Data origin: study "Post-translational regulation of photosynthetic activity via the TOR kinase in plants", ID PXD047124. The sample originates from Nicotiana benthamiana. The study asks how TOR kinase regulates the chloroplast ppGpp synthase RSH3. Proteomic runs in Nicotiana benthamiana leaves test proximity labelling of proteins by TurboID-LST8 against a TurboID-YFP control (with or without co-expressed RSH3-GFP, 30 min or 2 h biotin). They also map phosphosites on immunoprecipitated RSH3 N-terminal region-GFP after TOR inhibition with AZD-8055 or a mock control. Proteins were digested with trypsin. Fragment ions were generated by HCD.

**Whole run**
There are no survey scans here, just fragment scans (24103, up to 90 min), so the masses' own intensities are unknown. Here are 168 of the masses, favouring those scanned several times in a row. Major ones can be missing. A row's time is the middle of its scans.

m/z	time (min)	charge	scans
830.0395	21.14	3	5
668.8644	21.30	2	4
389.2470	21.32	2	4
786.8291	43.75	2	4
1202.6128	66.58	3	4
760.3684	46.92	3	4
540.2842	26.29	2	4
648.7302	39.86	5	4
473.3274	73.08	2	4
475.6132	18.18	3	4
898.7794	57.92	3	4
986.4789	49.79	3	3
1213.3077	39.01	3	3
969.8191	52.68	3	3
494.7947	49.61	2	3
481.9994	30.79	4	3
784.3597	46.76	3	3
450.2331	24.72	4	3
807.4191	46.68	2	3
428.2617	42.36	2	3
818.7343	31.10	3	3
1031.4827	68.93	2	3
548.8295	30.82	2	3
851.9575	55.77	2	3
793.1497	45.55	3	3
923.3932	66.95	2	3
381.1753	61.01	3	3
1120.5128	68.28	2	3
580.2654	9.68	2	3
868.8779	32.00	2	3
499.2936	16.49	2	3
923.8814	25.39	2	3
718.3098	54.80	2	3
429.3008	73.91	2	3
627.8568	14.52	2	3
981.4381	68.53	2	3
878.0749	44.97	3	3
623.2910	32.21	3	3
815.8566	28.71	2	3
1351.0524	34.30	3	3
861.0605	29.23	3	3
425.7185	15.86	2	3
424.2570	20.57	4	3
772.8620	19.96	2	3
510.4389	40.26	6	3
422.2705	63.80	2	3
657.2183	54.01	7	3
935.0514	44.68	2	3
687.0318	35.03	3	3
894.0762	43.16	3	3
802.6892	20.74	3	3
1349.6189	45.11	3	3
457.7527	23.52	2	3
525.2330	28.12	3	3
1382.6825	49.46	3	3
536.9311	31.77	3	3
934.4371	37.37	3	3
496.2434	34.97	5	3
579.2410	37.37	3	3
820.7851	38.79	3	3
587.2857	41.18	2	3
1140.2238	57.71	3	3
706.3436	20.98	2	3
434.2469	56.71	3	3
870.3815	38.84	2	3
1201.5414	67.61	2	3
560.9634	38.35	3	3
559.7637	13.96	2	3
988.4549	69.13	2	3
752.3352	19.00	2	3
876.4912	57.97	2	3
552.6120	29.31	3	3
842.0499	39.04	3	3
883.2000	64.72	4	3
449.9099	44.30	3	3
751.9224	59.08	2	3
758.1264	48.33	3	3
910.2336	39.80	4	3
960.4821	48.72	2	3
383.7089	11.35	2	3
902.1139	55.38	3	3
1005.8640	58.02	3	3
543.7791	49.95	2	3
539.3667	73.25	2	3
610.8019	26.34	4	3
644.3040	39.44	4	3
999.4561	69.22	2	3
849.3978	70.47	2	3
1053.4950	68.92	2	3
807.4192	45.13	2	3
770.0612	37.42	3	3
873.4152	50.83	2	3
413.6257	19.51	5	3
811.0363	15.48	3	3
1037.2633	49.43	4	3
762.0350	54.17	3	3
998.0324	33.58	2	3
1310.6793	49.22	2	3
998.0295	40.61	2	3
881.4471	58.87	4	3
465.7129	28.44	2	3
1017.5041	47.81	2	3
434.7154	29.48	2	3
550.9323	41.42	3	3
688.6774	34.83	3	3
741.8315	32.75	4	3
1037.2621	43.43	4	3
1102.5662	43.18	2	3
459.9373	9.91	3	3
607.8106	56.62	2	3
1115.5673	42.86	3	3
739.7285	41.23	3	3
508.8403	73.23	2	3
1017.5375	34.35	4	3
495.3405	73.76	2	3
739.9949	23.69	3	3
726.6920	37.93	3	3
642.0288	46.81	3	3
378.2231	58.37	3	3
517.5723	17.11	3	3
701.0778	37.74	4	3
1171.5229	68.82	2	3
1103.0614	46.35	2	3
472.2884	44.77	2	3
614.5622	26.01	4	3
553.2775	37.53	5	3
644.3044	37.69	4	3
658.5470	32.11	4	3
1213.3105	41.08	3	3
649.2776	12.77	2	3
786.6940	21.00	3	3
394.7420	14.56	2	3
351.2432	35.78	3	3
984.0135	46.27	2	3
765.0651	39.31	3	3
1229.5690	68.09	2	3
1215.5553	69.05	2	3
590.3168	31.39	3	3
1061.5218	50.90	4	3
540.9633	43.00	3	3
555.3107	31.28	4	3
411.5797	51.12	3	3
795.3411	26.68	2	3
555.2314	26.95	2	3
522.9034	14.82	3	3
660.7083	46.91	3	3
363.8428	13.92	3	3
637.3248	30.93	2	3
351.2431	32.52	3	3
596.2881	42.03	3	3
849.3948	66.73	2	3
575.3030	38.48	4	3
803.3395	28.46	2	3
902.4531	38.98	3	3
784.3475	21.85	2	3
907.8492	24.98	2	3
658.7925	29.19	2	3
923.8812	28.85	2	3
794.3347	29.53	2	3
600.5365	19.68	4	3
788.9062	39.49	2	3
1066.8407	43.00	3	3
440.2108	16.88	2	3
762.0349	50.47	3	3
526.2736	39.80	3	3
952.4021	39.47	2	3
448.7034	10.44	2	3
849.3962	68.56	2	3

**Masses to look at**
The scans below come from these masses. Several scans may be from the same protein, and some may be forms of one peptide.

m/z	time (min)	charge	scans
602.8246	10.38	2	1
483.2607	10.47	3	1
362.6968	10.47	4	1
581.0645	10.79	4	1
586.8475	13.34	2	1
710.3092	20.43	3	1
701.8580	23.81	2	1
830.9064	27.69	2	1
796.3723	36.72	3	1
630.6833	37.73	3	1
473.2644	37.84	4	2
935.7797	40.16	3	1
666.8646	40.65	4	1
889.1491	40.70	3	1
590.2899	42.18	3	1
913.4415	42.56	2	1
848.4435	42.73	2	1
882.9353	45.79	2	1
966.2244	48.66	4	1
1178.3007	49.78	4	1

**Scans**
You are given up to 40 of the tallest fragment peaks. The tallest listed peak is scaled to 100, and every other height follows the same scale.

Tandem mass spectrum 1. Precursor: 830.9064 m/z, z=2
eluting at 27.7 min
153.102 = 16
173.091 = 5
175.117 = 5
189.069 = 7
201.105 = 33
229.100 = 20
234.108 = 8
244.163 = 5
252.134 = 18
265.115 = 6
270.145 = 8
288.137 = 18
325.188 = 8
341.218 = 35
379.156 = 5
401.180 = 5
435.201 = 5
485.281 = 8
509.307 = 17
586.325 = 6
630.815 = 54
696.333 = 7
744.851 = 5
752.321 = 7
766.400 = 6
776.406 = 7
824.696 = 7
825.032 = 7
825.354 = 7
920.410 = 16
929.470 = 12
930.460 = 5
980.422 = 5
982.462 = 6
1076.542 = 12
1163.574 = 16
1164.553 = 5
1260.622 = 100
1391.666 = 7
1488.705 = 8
Peak annotations: y2 (244.163), y3 (341.218), y5 (509.307), y7 (766.400), y8 (929.470), y9 (1076.542), y10 (1163.574), y11 (1260.622), y11²⁺ (630.815), y12 (1391.666), y12²⁺ (696.333), y13 (1488.705), y13²⁺ (744.851), b2 (173.091), b3 (270.145), b4 (401.180), b3-H2O (252.134), int PM-CO (201.105), int PM (229.100), int PSFYQE (752.321)
Peptide candidates:
1. ATPMPSFYQEPAPPK (confidence 99%)
Protein: Uncharacterized protein LOC104246702 isoform X1 (LOC104246702, A0A1U7YPV7, Nicotiana sylvestris)

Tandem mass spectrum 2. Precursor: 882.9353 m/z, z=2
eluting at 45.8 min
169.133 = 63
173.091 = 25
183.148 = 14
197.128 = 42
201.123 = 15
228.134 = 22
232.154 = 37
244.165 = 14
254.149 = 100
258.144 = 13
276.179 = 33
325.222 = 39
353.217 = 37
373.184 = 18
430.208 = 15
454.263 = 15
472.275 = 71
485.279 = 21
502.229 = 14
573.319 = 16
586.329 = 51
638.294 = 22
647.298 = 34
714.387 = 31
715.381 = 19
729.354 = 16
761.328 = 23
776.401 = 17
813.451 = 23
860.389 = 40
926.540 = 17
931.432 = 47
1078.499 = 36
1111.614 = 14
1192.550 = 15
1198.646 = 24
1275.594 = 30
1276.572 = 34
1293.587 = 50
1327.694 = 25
Peak annotations: y5 (472.275), y6 (573.319), b7 (761.328), b8 (860.389), b9 (931.432), b10 (1078.499), b11 (1192.550), b12 (1293.587), y2-H2O (201.123), y3-H2O (258.144), y5-H2O (454.263), b12-H2O (1275.594), b12-NH3 (1276.572), int PVG (254.149), int PVGV (353.217), int PFQ (373.184), int GPFQ (430.208), int PFQE (502.229)
Peptide candidates:
1. MAGPFQEVAFNTPVGVT (confidence 90%)
Protein: Peptidyl-prolyl cis-trans isomerase (LOC104233202, A0A1U7X1Z4, Nicotiana sylvestris)

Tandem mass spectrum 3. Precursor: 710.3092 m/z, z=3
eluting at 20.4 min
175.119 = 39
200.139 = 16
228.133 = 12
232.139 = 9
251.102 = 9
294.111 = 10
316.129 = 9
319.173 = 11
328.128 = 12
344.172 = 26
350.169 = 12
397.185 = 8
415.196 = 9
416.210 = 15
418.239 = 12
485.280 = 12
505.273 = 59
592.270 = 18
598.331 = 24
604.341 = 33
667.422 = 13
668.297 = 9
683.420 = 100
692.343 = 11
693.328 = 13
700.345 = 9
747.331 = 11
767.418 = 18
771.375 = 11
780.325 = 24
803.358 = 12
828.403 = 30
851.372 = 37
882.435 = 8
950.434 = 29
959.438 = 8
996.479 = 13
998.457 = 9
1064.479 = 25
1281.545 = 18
Peak annotations: y1 (175.119), y2 (232.139), y3 (319.173), y4 (418.239), y5 (505.273), y6 (604.341), y7 (767.418), y8 (882.435), y9 (996.479), b2 (228.133), a2 (200.139), int YVS (350.169)
Peptide candidates:
1. NLGN[+0.9840]GEESNSENDYVSVSGR via the M+1 peak (confidence 75%)
2. NLGNGEESN[+0.9840]SENDYVSVSGR via the M+1 peak (confidence 15%)
Protein: Lysine--tRNA ligase (LOC104246938, A0A1U7YAK5, Nicotiana sylvestris)

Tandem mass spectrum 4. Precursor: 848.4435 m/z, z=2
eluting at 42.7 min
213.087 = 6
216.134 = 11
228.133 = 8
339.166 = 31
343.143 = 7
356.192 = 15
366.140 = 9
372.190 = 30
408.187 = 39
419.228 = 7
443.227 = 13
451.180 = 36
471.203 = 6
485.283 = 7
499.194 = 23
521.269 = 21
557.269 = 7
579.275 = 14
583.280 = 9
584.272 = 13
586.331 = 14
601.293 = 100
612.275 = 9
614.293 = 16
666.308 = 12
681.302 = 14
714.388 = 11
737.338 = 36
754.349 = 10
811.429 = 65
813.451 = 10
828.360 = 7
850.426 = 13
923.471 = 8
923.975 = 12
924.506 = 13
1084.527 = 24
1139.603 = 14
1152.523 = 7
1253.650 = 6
Peak annotations: y6 (601.293), y8 (811.429), y9 (924.506), y12 (1139.603), y13 (1253.650), b3 (372.190), b4 (443.227), b5 (557.269), b6 (614.293), y6-H2O (583.280), y6-NH3 (584.272), b8-H2O (754.349), int LANG (356.192)
Peptide candidates:
1. [-17.0265]-QFLANGGTLPLPGGENK (confidence 90%)
Protein: a variant or close relative of Eukaryotic translation initiation factor 5B (LOC107796952, A0A1S4AEZ3, Nicotiana tabacum)

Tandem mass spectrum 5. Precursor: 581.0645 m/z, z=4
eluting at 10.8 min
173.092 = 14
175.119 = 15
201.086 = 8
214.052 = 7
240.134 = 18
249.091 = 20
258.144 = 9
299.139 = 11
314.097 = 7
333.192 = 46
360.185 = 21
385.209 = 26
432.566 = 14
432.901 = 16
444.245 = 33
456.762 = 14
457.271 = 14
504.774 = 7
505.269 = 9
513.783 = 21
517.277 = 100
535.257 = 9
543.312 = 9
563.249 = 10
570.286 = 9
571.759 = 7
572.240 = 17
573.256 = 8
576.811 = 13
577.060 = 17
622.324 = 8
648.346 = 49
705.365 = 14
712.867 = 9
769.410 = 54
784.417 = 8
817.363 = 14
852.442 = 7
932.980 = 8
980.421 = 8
Peak annotations: none
Peptide candidates: unidentified

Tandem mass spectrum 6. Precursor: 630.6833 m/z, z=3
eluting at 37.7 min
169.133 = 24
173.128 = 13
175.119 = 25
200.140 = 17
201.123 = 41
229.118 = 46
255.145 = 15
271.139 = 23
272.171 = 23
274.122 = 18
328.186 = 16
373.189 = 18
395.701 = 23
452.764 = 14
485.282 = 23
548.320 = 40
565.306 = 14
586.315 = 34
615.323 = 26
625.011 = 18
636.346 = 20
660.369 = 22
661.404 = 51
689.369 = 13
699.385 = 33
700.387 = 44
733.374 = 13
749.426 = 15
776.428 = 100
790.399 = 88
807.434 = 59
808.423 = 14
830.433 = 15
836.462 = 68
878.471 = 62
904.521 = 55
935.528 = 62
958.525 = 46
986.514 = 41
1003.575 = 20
Peak annotations: y1 (175.119), y2 (272.171), y4 (548.320), y5 (661.404), y6 (776.428), y7 (904.521), y7²⁺ (452.764), y8 (1003.575), b5 (586.315), b6 (733.374), b7 (790.399), b7²⁺ (395.701), b9 (986.514), b11²⁺ (615.323), y2-NH3 (255.145), a9 (958.525), precursor-NH3³⁺ (625.011), int DI-CO (201.123), int DI (229.118)
Peptide candidates:
1. RPFGQFGPVKDIYLPR (confidence 99%)
Protein: Serine/arginine-rich SC35-like splicing factor SCL33 (LOC104227823, A0A1U7WII2, Nicotiana sylvestris)

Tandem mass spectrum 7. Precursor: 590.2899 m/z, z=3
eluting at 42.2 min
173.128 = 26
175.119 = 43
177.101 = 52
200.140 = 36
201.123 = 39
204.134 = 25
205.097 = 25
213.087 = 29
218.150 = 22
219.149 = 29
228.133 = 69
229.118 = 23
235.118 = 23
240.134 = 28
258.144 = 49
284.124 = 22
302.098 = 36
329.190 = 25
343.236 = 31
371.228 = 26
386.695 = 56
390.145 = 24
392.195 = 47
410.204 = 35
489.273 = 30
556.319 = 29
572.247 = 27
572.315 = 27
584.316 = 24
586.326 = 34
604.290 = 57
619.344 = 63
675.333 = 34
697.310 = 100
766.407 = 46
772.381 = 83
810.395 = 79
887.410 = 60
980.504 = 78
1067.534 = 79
Peak annotations: y2 (218.150), y6 (604.290), y7 (675.333), y8 (772.381), y8²⁺ (386.695), y9 (887.410), b2 (205.097), y2-H2O (200.140), y2-NH3 (201.123), a2 (177.101), int DPA (284.124)
Peptide candidates:
1. GFGFVQFVDPADAAEAK (confidence 90%)
Protein: Serine/arginine-rich SC35-like splicing factor SCL33 (LOC104227823, A0A1U7WII2, Nicotiana sylvestris)

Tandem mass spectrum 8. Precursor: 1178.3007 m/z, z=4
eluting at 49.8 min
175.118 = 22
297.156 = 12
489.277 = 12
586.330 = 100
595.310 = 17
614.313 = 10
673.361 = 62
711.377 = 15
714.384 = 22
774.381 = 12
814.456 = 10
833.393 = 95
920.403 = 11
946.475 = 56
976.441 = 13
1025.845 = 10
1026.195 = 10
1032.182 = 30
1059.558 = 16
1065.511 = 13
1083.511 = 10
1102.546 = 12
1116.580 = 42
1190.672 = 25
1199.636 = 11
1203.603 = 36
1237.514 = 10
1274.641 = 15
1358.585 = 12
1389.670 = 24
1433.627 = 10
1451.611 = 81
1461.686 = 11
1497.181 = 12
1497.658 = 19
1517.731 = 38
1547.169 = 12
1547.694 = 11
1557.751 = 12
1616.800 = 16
Peak annotations: none
Peptide candidates: none found

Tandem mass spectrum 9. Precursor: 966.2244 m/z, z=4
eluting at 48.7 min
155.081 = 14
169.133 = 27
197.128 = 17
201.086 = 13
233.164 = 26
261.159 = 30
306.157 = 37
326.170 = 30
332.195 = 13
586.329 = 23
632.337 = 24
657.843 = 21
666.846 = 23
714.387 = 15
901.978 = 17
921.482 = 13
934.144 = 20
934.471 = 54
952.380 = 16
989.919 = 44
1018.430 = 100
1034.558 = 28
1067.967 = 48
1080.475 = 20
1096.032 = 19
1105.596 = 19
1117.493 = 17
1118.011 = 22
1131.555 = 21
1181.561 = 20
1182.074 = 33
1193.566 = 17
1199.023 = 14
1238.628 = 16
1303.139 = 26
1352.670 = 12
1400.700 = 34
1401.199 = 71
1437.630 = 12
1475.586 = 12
Peak annotations: y2 (306.157), y8 (952.380), y9 (1080.475), y10 (1193.566), y12 (1437.630), y17²⁺ (989.919), y18²⁺ (1018.430), y19²⁺ (1067.967), y20²⁺ (1117.493), y21²⁺ (1199.023), b9 (921.482), b10 (1034.558), b11 (1105.596), b13²⁺ (632.337), b2-H2O (197.128), b14-H2O²⁺ (666.846), int GP (155.081), int EA (201.086)
Peptide candidates:
1. ITAQGLEHAIAGTSLYVVGPDDDVEDIKEAAMEDMR via the M+2 peak (confidence 90%)
Protein: Eukaryotic translation initiation factor 5B (LOC107796952, A0A1S4AEZ3, Nicotiana tabacum)

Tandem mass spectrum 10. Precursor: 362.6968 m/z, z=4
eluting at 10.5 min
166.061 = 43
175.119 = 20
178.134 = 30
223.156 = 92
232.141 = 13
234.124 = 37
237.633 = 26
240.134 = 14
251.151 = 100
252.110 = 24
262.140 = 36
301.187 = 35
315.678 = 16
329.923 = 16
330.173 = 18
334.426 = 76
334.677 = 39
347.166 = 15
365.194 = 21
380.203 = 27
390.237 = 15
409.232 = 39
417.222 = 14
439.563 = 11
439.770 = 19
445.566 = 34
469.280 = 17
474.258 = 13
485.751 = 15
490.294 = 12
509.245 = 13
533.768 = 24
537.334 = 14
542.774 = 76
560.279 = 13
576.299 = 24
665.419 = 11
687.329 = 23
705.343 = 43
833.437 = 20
Peak annotations: y2 (262.140), y3 (390.237), y5 (576.299), y6 (705.343), y7 (833.437), y7²⁺ (417.222), y8²⁺ (485.751), y10²⁺ (542.774), y12³⁺ (445.566), y12⁴⁺ (334.426), b2 (251.151), y6-H2O (687.329), y10-H2O²⁺ (533.768), a2 (223.156), int GGH (252.110), int HIGG (365.194), int GGHK (380.203), y12⁴⁺ M+1 (334.677)
Peptide candidates:
1. LHIGGHKEGEKDK (confidence 99%)
Protein: DNA topoisomerase 1 (LOC104238721, A0A1U7XX14, Nicotiana sylvestris)

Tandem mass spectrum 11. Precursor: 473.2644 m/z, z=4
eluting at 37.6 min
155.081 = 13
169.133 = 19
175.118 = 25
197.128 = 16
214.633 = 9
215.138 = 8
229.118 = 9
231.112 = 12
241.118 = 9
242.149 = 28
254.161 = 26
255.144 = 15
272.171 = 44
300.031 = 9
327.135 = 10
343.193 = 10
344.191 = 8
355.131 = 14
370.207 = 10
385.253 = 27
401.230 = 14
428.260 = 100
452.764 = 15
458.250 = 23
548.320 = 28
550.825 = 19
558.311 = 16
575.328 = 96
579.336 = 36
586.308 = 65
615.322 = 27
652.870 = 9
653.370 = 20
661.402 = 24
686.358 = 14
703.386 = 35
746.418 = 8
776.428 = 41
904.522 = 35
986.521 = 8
Same neutral mass as scan 6, in a different charge state and at about the same time. The peaks in common include that scan's b11²⁺, y1, y2, y4, y5, y6, y7 and y7²⁺.
Peak annotations: y1 (175.118), y2 (272.171), y3 (385.253), y4 (548.320), y5 (661.402), y6 (776.428), y7 (904.522), y7²⁺ (452.764), y9²⁺ (550.825), y10²⁺ (579.336), y11²⁺ (652.870), b2 (254.161), b3 (401.230), b4 (458.250), b5 (586.308), b9 (986.521), b11²⁺ (615.322), y2-NH3 (255.144), a5 (558.311), int GP (155.081), int PV-CO (169.133), int PV (197.128), int DI (229.118)
Peptide candidates:
1. RPFGQFGPVKDIYLPR (confidence 99%)
Protein: Serine/arginine-rich SC35-like splicing factor SCL33 (LOC104227823, A0A1U7WII2, Nicotiana sylvestris)

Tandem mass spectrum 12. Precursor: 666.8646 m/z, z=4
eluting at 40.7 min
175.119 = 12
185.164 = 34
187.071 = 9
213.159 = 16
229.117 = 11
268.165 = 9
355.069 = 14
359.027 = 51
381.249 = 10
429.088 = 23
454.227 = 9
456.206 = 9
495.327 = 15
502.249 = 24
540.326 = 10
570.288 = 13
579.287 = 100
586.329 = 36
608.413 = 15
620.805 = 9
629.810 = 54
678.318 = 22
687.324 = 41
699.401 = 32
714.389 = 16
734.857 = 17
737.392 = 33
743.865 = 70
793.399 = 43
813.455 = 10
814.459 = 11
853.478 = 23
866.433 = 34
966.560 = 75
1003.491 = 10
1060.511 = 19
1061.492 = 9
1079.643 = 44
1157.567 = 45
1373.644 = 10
Peak annotations: y1 (175.119), y6 (737.392), y7 (866.433), y8 (1003.491), y8²⁺ (502.249), y9 (1060.511), y10 (1157.567), y10²⁺ (579.287), y11²⁺ (629.810), y12 (1373.644), y12²⁺ (687.324), y13²⁺ (743.865), y14²⁺ (793.399), b2 (187.071), b7 (699.401), b9 (853.478), b10 (966.560), b11 (1079.643), b11²⁺ (540.326), y11-H2O²⁺ (620.805), y12-H2O²⁺ (678.318), y13-H2O²⁺ (734.857), b5-H2O (454.227), int LV-CO (185.164), int LV (213.159), int ID (229.117), int PGL (268.165), int PGLL (381.249)
Peptide candidates:
1. ADATLKVPGLLVIDTPGHESFTNLR (confidence 99%)
Protein: Eukaryotic translation initiation factor 5B (LOC107796952, A0A1S4AEZ3, Nicotiana tabacum)

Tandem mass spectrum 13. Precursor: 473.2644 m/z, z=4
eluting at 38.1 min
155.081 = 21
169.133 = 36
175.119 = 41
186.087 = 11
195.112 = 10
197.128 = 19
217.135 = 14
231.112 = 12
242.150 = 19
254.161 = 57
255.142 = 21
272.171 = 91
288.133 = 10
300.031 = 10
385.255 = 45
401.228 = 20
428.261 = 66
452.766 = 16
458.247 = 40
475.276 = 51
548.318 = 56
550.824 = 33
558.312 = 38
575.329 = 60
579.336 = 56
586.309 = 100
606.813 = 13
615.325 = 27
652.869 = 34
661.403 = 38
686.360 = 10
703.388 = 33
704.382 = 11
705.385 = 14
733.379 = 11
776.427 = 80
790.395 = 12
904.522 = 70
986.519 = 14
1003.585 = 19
Same precursor as scan 11. The peaks in common include that scan's y4, y5, y6, y7, y7²⁺, y9²⁺, y10²⁺ and y11²⁺.
Peak annotations: y1 (175.119), y2 (272.171), y3 (385.255), y4 (548.318), y5 (661.403), y6 (776.427), y7 (904.522), y7²⁺ (452.766), y8 (1003.585), y9²⁺ (550.824), y10²⁺ (579.336), y11²⁺ (652.869), b2 (254.161), b3 (401.228), b4 (458.247), b5 (586.309), b6 (733.379), b7 (790.395), b9 (986.519), b11²⁺ (615.325), y2-NH3 (255.142), b11-NH3²⁺ (606.813), a5 (558.312), a6 (705.385), int GP (155.081), int PV-CO (169.133), int GQ (186.087), int PV (197.128)
Peptide candidates:
1. RPFGQFGPVKDIYLPR (confidence 99%)
Protein: Serine/arginine-rich SC35-like splicing factor SCL33 (LOC104227823, A0A1U7WII2, Nicotiana sylvestris)

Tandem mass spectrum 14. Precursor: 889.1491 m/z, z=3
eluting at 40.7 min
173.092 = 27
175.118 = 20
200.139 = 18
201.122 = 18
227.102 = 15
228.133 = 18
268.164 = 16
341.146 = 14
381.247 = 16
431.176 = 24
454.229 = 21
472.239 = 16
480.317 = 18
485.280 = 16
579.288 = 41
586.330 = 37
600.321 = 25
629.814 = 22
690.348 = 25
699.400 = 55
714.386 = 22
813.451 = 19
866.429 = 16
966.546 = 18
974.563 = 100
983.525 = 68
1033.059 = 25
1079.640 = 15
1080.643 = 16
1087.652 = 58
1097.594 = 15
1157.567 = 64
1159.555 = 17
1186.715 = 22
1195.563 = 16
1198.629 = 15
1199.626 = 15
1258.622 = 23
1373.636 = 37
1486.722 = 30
Peak annotations: y1 (175.118), y7 (866.429), y10 (1157.567), y10²⁺ (579.288), y11 (1258.622), y11²⁺ (629.814), y12 (1373.636), y13 (1486.722), y18²⁺ (983.525), y19²⁺ (1033.059), b5 (472.239), b7 (699.400), b10 (966.546), b11 (1079.640), y4-H2O (485.280), b4-H2O (341.146), b5-H2O (454.229), int AT (173.092), int NL-CO (200.139), int NL (228.133), int PGL (268.164), int PGLL (381.247), int PGLLV (480.317), b11 M+1 (1080.643)
Peptide candidates:
1. ADATLKVPGLLVIDTPGHESFTNLR via the M+1 peak (confidence 90%)
Protein: Eukaryotic translation initiation factor 5B (LOC107796952, A0A1S4AEZ3, Nicotiana tabacum)

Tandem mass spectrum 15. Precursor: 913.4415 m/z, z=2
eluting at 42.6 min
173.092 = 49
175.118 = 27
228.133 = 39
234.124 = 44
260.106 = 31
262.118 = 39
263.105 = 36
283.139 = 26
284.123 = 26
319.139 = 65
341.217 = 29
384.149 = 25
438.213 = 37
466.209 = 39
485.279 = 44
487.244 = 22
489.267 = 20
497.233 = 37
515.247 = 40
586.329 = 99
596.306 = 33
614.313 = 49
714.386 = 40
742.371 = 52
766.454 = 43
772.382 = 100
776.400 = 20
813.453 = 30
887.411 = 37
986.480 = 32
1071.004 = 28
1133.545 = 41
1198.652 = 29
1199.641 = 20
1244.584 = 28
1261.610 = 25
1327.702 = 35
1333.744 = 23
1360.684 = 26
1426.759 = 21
Relative to scan 7, the neutral mass is about 57.02 Da heavier. Recurring here: scan 7's y8 and y9. Shifted by that mass: that scan's b2 to 262.118.
Peak annotations: y5 (489.267), y8 (772.382), y9 (887.411), y10 (986.480), y11 (1133.545), y12 (1261.610), y13 (1360.684), b2 (262.118), b3 (319.139), b4 (466.209), y12-NH3 (1244.584), a2 (234.124), a4 (438.213), int DPA (284.123)
Peptide candidates:
1. [+57.0215]-GFGFVQFVDPADAAEAK (confidence 70%)
Protein: Serine/arginine-rich SC35-like splicing factor SCL33 (LOC104227823, A0A1U7WII2, Nicotiana sylvestris), if the peptide is right

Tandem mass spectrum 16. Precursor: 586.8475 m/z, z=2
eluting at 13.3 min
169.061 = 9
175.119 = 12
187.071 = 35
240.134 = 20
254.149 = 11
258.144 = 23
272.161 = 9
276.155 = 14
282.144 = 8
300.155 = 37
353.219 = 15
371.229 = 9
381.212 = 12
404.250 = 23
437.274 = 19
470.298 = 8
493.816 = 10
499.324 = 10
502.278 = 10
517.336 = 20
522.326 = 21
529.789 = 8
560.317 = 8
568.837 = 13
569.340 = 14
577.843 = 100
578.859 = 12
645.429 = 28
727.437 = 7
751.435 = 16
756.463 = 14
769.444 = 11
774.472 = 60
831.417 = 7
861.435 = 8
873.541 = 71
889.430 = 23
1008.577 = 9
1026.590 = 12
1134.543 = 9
Peak annotations: y2 (276.155), y3 (404.250), y4 (517.336), y5 (645.429), y6 (774.472), y7 (873.541), y7²⁺ (437.274), y8²⁺ (493.816), y9²⁺ (522.326), b2 (187.071), b3 (300.155), b7 (769.444), b9 (1026.590), y2-H2O (258.144), y4-H2O (499.324), y6-H2O (756.463), b2-H2O (169.061), b3-H2O (282.144), b4-H2O (381.212), b7-H2O (751.435), b9-H2O (1008.577), a3 (272.161), precursor-H2O²⁺ (577.843), int EKI-H2O (353.219), int EKI (371.229), int IVEK (470.298)
Peptide candidates:
1. EGIVEKIKEK (confidence 99%)
Protein: DNA topoisomerase 1 (LOC104238721, A0A1U7XX14, Nicotiana sylvestris)

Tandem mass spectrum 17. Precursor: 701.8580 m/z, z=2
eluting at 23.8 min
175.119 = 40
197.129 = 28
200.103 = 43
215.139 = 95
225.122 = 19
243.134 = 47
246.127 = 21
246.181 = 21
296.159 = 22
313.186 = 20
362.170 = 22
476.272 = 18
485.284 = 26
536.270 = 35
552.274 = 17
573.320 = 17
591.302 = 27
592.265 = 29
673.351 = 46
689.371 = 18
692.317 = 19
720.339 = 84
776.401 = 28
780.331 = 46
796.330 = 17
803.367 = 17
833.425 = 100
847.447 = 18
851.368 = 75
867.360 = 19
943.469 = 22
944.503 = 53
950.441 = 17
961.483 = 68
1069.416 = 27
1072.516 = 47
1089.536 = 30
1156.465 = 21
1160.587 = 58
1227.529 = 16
Peak annotations: y2 (246.181), y4 (476.272), y5 (591.302), y6 (720.339), y7 (833.425), y8 (961.483), y9 (1089.536), y10 (1160.587), b2 (243.134), y8-H2O (943.469), y9-NH3 (1072.516), y9-H2O²⁺ (536.270), b2-H2O (225.122), b3-H2O (296.159), b5-H2O (552.274), a2 (215.139), int AQ (200.103), int LAQ (313.186)
Peptide candidates:
1. ELAQQIEDETVK (confidence 99%)
Protein: DEAD-box ATP-dependent RNA helicase 21 (LOC104243810, A0A1U7YEZ7, Nicotiana sylvestris)

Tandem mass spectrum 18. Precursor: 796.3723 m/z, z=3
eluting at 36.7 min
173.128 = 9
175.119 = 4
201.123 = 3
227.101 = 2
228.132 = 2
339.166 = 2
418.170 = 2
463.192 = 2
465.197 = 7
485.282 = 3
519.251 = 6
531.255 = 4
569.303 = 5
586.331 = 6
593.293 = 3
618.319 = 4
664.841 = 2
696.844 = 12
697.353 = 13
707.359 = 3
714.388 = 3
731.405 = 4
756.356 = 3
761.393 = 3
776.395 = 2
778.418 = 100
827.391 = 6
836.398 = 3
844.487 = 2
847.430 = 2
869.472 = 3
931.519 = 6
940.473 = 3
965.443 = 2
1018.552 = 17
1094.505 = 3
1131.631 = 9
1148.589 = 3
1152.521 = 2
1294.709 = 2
Peak annotations: y7 (707.359), y8 (836.398), y9 (965.443), b3 (228.132), y6-H2O (618.319)
Peptide candidates:
1. IGGNSFSSALLDEEEEADTSVSK via the M+2 peak (confidence 60%)
Protein: Eukaryotic translation initiation factor 5B (LOC107796952, A0A1S4AEZ3, Nicotiana tabacum), if the peptide is right

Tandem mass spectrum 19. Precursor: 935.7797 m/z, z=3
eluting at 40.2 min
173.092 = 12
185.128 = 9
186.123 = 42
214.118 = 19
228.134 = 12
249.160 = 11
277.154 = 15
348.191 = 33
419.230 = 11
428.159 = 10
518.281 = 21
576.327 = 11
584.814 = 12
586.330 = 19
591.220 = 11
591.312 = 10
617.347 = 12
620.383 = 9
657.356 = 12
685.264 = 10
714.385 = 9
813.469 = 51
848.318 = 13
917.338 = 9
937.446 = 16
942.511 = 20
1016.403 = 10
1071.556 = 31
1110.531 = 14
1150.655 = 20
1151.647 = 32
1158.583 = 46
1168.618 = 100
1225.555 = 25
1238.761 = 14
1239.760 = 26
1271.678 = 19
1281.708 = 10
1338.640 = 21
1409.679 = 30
Peak annotations: y4 (518.281), y5 (617.347), y7 (813.469), y8 (942.511), y9 (1071.556), y10 (1158.583), y11 (1271.678), b2 (214.118), a2 (186.123), int PIDDDE (685.264)
Peptide candidates:
1. NVPIDDDEYSVGTELSEEPVVLEEK (confidence 90%)
Protein: Eukaryotic translation initiation factor 5B (LOC107796952, A0A1S4AEZ3, Nicotiana tabacum)

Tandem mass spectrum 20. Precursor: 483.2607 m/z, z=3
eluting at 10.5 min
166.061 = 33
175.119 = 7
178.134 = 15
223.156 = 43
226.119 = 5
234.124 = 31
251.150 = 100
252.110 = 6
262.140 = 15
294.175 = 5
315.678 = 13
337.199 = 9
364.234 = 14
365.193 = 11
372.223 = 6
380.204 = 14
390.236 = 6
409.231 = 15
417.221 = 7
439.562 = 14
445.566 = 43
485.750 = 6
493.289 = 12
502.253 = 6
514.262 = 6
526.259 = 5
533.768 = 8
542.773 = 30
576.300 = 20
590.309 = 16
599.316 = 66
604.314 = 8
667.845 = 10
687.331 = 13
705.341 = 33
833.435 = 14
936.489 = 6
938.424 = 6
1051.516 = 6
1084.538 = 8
Same neutral mass as scan 10, at another charge and at about the same time. The peaks in common include that scan's y3, y5, y6, y7, y7²⁺, y8²⁺, y10²⁺ and y12³⁺.
Peak annotations: y2 (262.140), y3 (390.236), y5 (576.300), y6 (705.341), y7 (833.435), y7²⁺ (417.221), y8²⁺ (485.750), y9²⁺ (514.262), y10 (1084.538), y10²⁺ (542.773), y11²⁺ (599.316), y12²⁺ (667.845), y12³⁺ (445.566), b2 (251.150), b3 (364.234), b7²⁺ (372.223), y4-NH3 (502.253), y6-H2O (687.331), y10-H2O²⁺ (533.768), y11-H2O²⁺ (590.309), a2 (223.156), int GGH (252.110), int HIGG (365.193), int GGHK (380.204)
Peptide candidates:
1. LHIGGHKEGEKDK (confidence 99%)
Protein: DNA topoisomerase 1 (LOC104238721, A0A1U7XX14, Nicotiana sylvestris)

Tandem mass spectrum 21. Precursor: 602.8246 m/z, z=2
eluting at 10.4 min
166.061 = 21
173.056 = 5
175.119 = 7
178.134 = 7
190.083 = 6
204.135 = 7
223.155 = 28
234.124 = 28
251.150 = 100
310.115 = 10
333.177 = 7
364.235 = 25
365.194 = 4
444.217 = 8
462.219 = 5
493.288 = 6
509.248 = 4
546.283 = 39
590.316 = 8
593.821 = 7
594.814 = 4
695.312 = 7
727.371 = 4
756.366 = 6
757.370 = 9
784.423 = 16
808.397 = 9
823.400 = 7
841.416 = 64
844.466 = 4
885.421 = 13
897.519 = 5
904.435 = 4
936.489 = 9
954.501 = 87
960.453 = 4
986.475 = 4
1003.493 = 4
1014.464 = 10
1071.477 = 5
Relative to scan 10, this peptide measures about 243.12 Da lighter. Shared peaks include that scan's b2. Shifted by that mass: that scan's y5 to 333.177 (y3 here), y6 to 462.219 (y4 here), y7 to 590.316 (y5 here).
Peak annotations: y3 (333.177), y4 (462.219), y5 (590.316), y6 (727.371), y8 (841.416), y9 (954.501), y10²⁺ (546.283), b2 (251.150), b3 (364.235), y8-H2O (823.400), y9-H2O (936.489), a2 (223.155), precursor-H2O²⁺ (593.821), int HIGG (365.194)
Peptide candidates:
1. LHIGGHKEGEK (confidence 99%)
Protein: DNA topoisomerase 1 (LOC104238721, A0A1U7XX14, Nicotiana sylvestris)

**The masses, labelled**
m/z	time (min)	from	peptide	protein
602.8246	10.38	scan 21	LHIGGHKEGEK	DNA topoisomerase 1 (A0A1U7XX14)
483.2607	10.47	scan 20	LHIGGHKEGEKDK	DNA topoisomerase 1 (A0A1U7XX14)
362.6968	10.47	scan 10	LHIGGHKEGEKDK	DNA topoisomerase 1 (A0A1U7XX14)
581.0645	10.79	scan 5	no label	-
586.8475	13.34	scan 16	EGIVEKIKEK	DNA topoisomerase 1 (A0A1U7XX14)
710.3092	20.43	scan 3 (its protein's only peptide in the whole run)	NLGN[+0.9840]GEESNSENDYVSVSGR via the M+1 peak (uncertain)	Lysine--tRNA ligase (A0A1U7YAK5) (rests on one peptide)
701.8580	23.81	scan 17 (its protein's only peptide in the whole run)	ELAQQIEDETVK	DEAD-box ATP-dependent RNA helicase 21 (A0A1U7YEZ7) (rests on one peptide)
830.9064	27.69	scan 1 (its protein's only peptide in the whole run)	ATPMPSFYQEPAPPK	Uncharacterized protein LOC104246702 isoform X1 (A0A1U7YPV7) (rests on one peptide)
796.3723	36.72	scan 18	IGGNSFSSALLDEEEEADTSVSK via the M+2 peak (uncertain)	Eukaryotic translation initiation factor 5B (A0A1S4AEZ3), if the peptide is right
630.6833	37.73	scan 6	RPFGQFGPVKDIYLPR	Serine/arginine-rich SC35-like splicing factor SCL33 (A0A1U7WII2)
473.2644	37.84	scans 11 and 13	RPFGQFGPVKDIYLPR	Serine/arginine-rich SC35-like splicing factor SCL33 (A0A1U7WII2)
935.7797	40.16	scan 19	NVPIDDDEYSVGTELSEEPVVLEEK	Eukaryotic translation initiation factor 5B (A0A1S4AEZ3)
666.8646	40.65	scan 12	ADATLKVPGLLVIDTPGHESFTNLR	Eukaryotic translation initiation factor 5B (A0A1S4AEZ3)
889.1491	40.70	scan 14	ADATLKVPGLLVIDTPGHESFTNLR via the M+1 peak	Eukaryotic translation initiation factor 5B (A0A1S4AEZ3)
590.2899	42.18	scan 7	GFGFVQFVDPADAAEAK	Serine/arginine-rich SC35-like splicing factor SCL33 (A0A1U7WII2)
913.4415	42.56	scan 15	[+57.0215]-GFGFVQFVDPADAAEAK (uncertain)	Serine/arginine-rich SC35-like splicing factor SCL33 (A0A1U7WII2), if the peptide is right
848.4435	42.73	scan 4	[-17.0265]-QFLANGGTLPLPGGENK	a variant or close relative of Eukaryotic translation initiation factor 5B (A0A1S4AEZ3)
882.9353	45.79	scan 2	MAGPFQEVAFNTPVGVT	Peptidyl-prolyl cis-trans isomerase (A0A1U7X1Z4)
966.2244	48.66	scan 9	ITAQGLEHAIAGTSLYVVGPDDDVEDIKEAAMEDMR via the M+2 peak	Eukaryotic translation initiation factor 5B (A0A1S4AEZ3)
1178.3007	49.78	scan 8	no label	-

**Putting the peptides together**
- Scans 4, 9, 12, 14 and 19: 4 peptides of Eukaryotic translation initiation factor 5B (LOC107796952, A0A1S4AEZ3, Nicotiana tabacum) or of its close relatives. Scan 18 may belong here too.
- Scans 6, 7, 11 and 13: 2 peptides of Serine/arginine-rich SC35-like splicing factor SCL33 (LOC104227823, A0A1U7WII2, Nicotiana sylvestris). These scans cover residues 55-70 and 79-95 of its 263 residues. Scan 15 may belong here too.
- Scans 10, 16, 20 and 21: 3 peptides of DNA topoisomerase 1 (LOC104238721, A0A1U7XX14, Nicotiana sylvestris). These scans cover residues 12-24 and 50-59 of its 103 residues.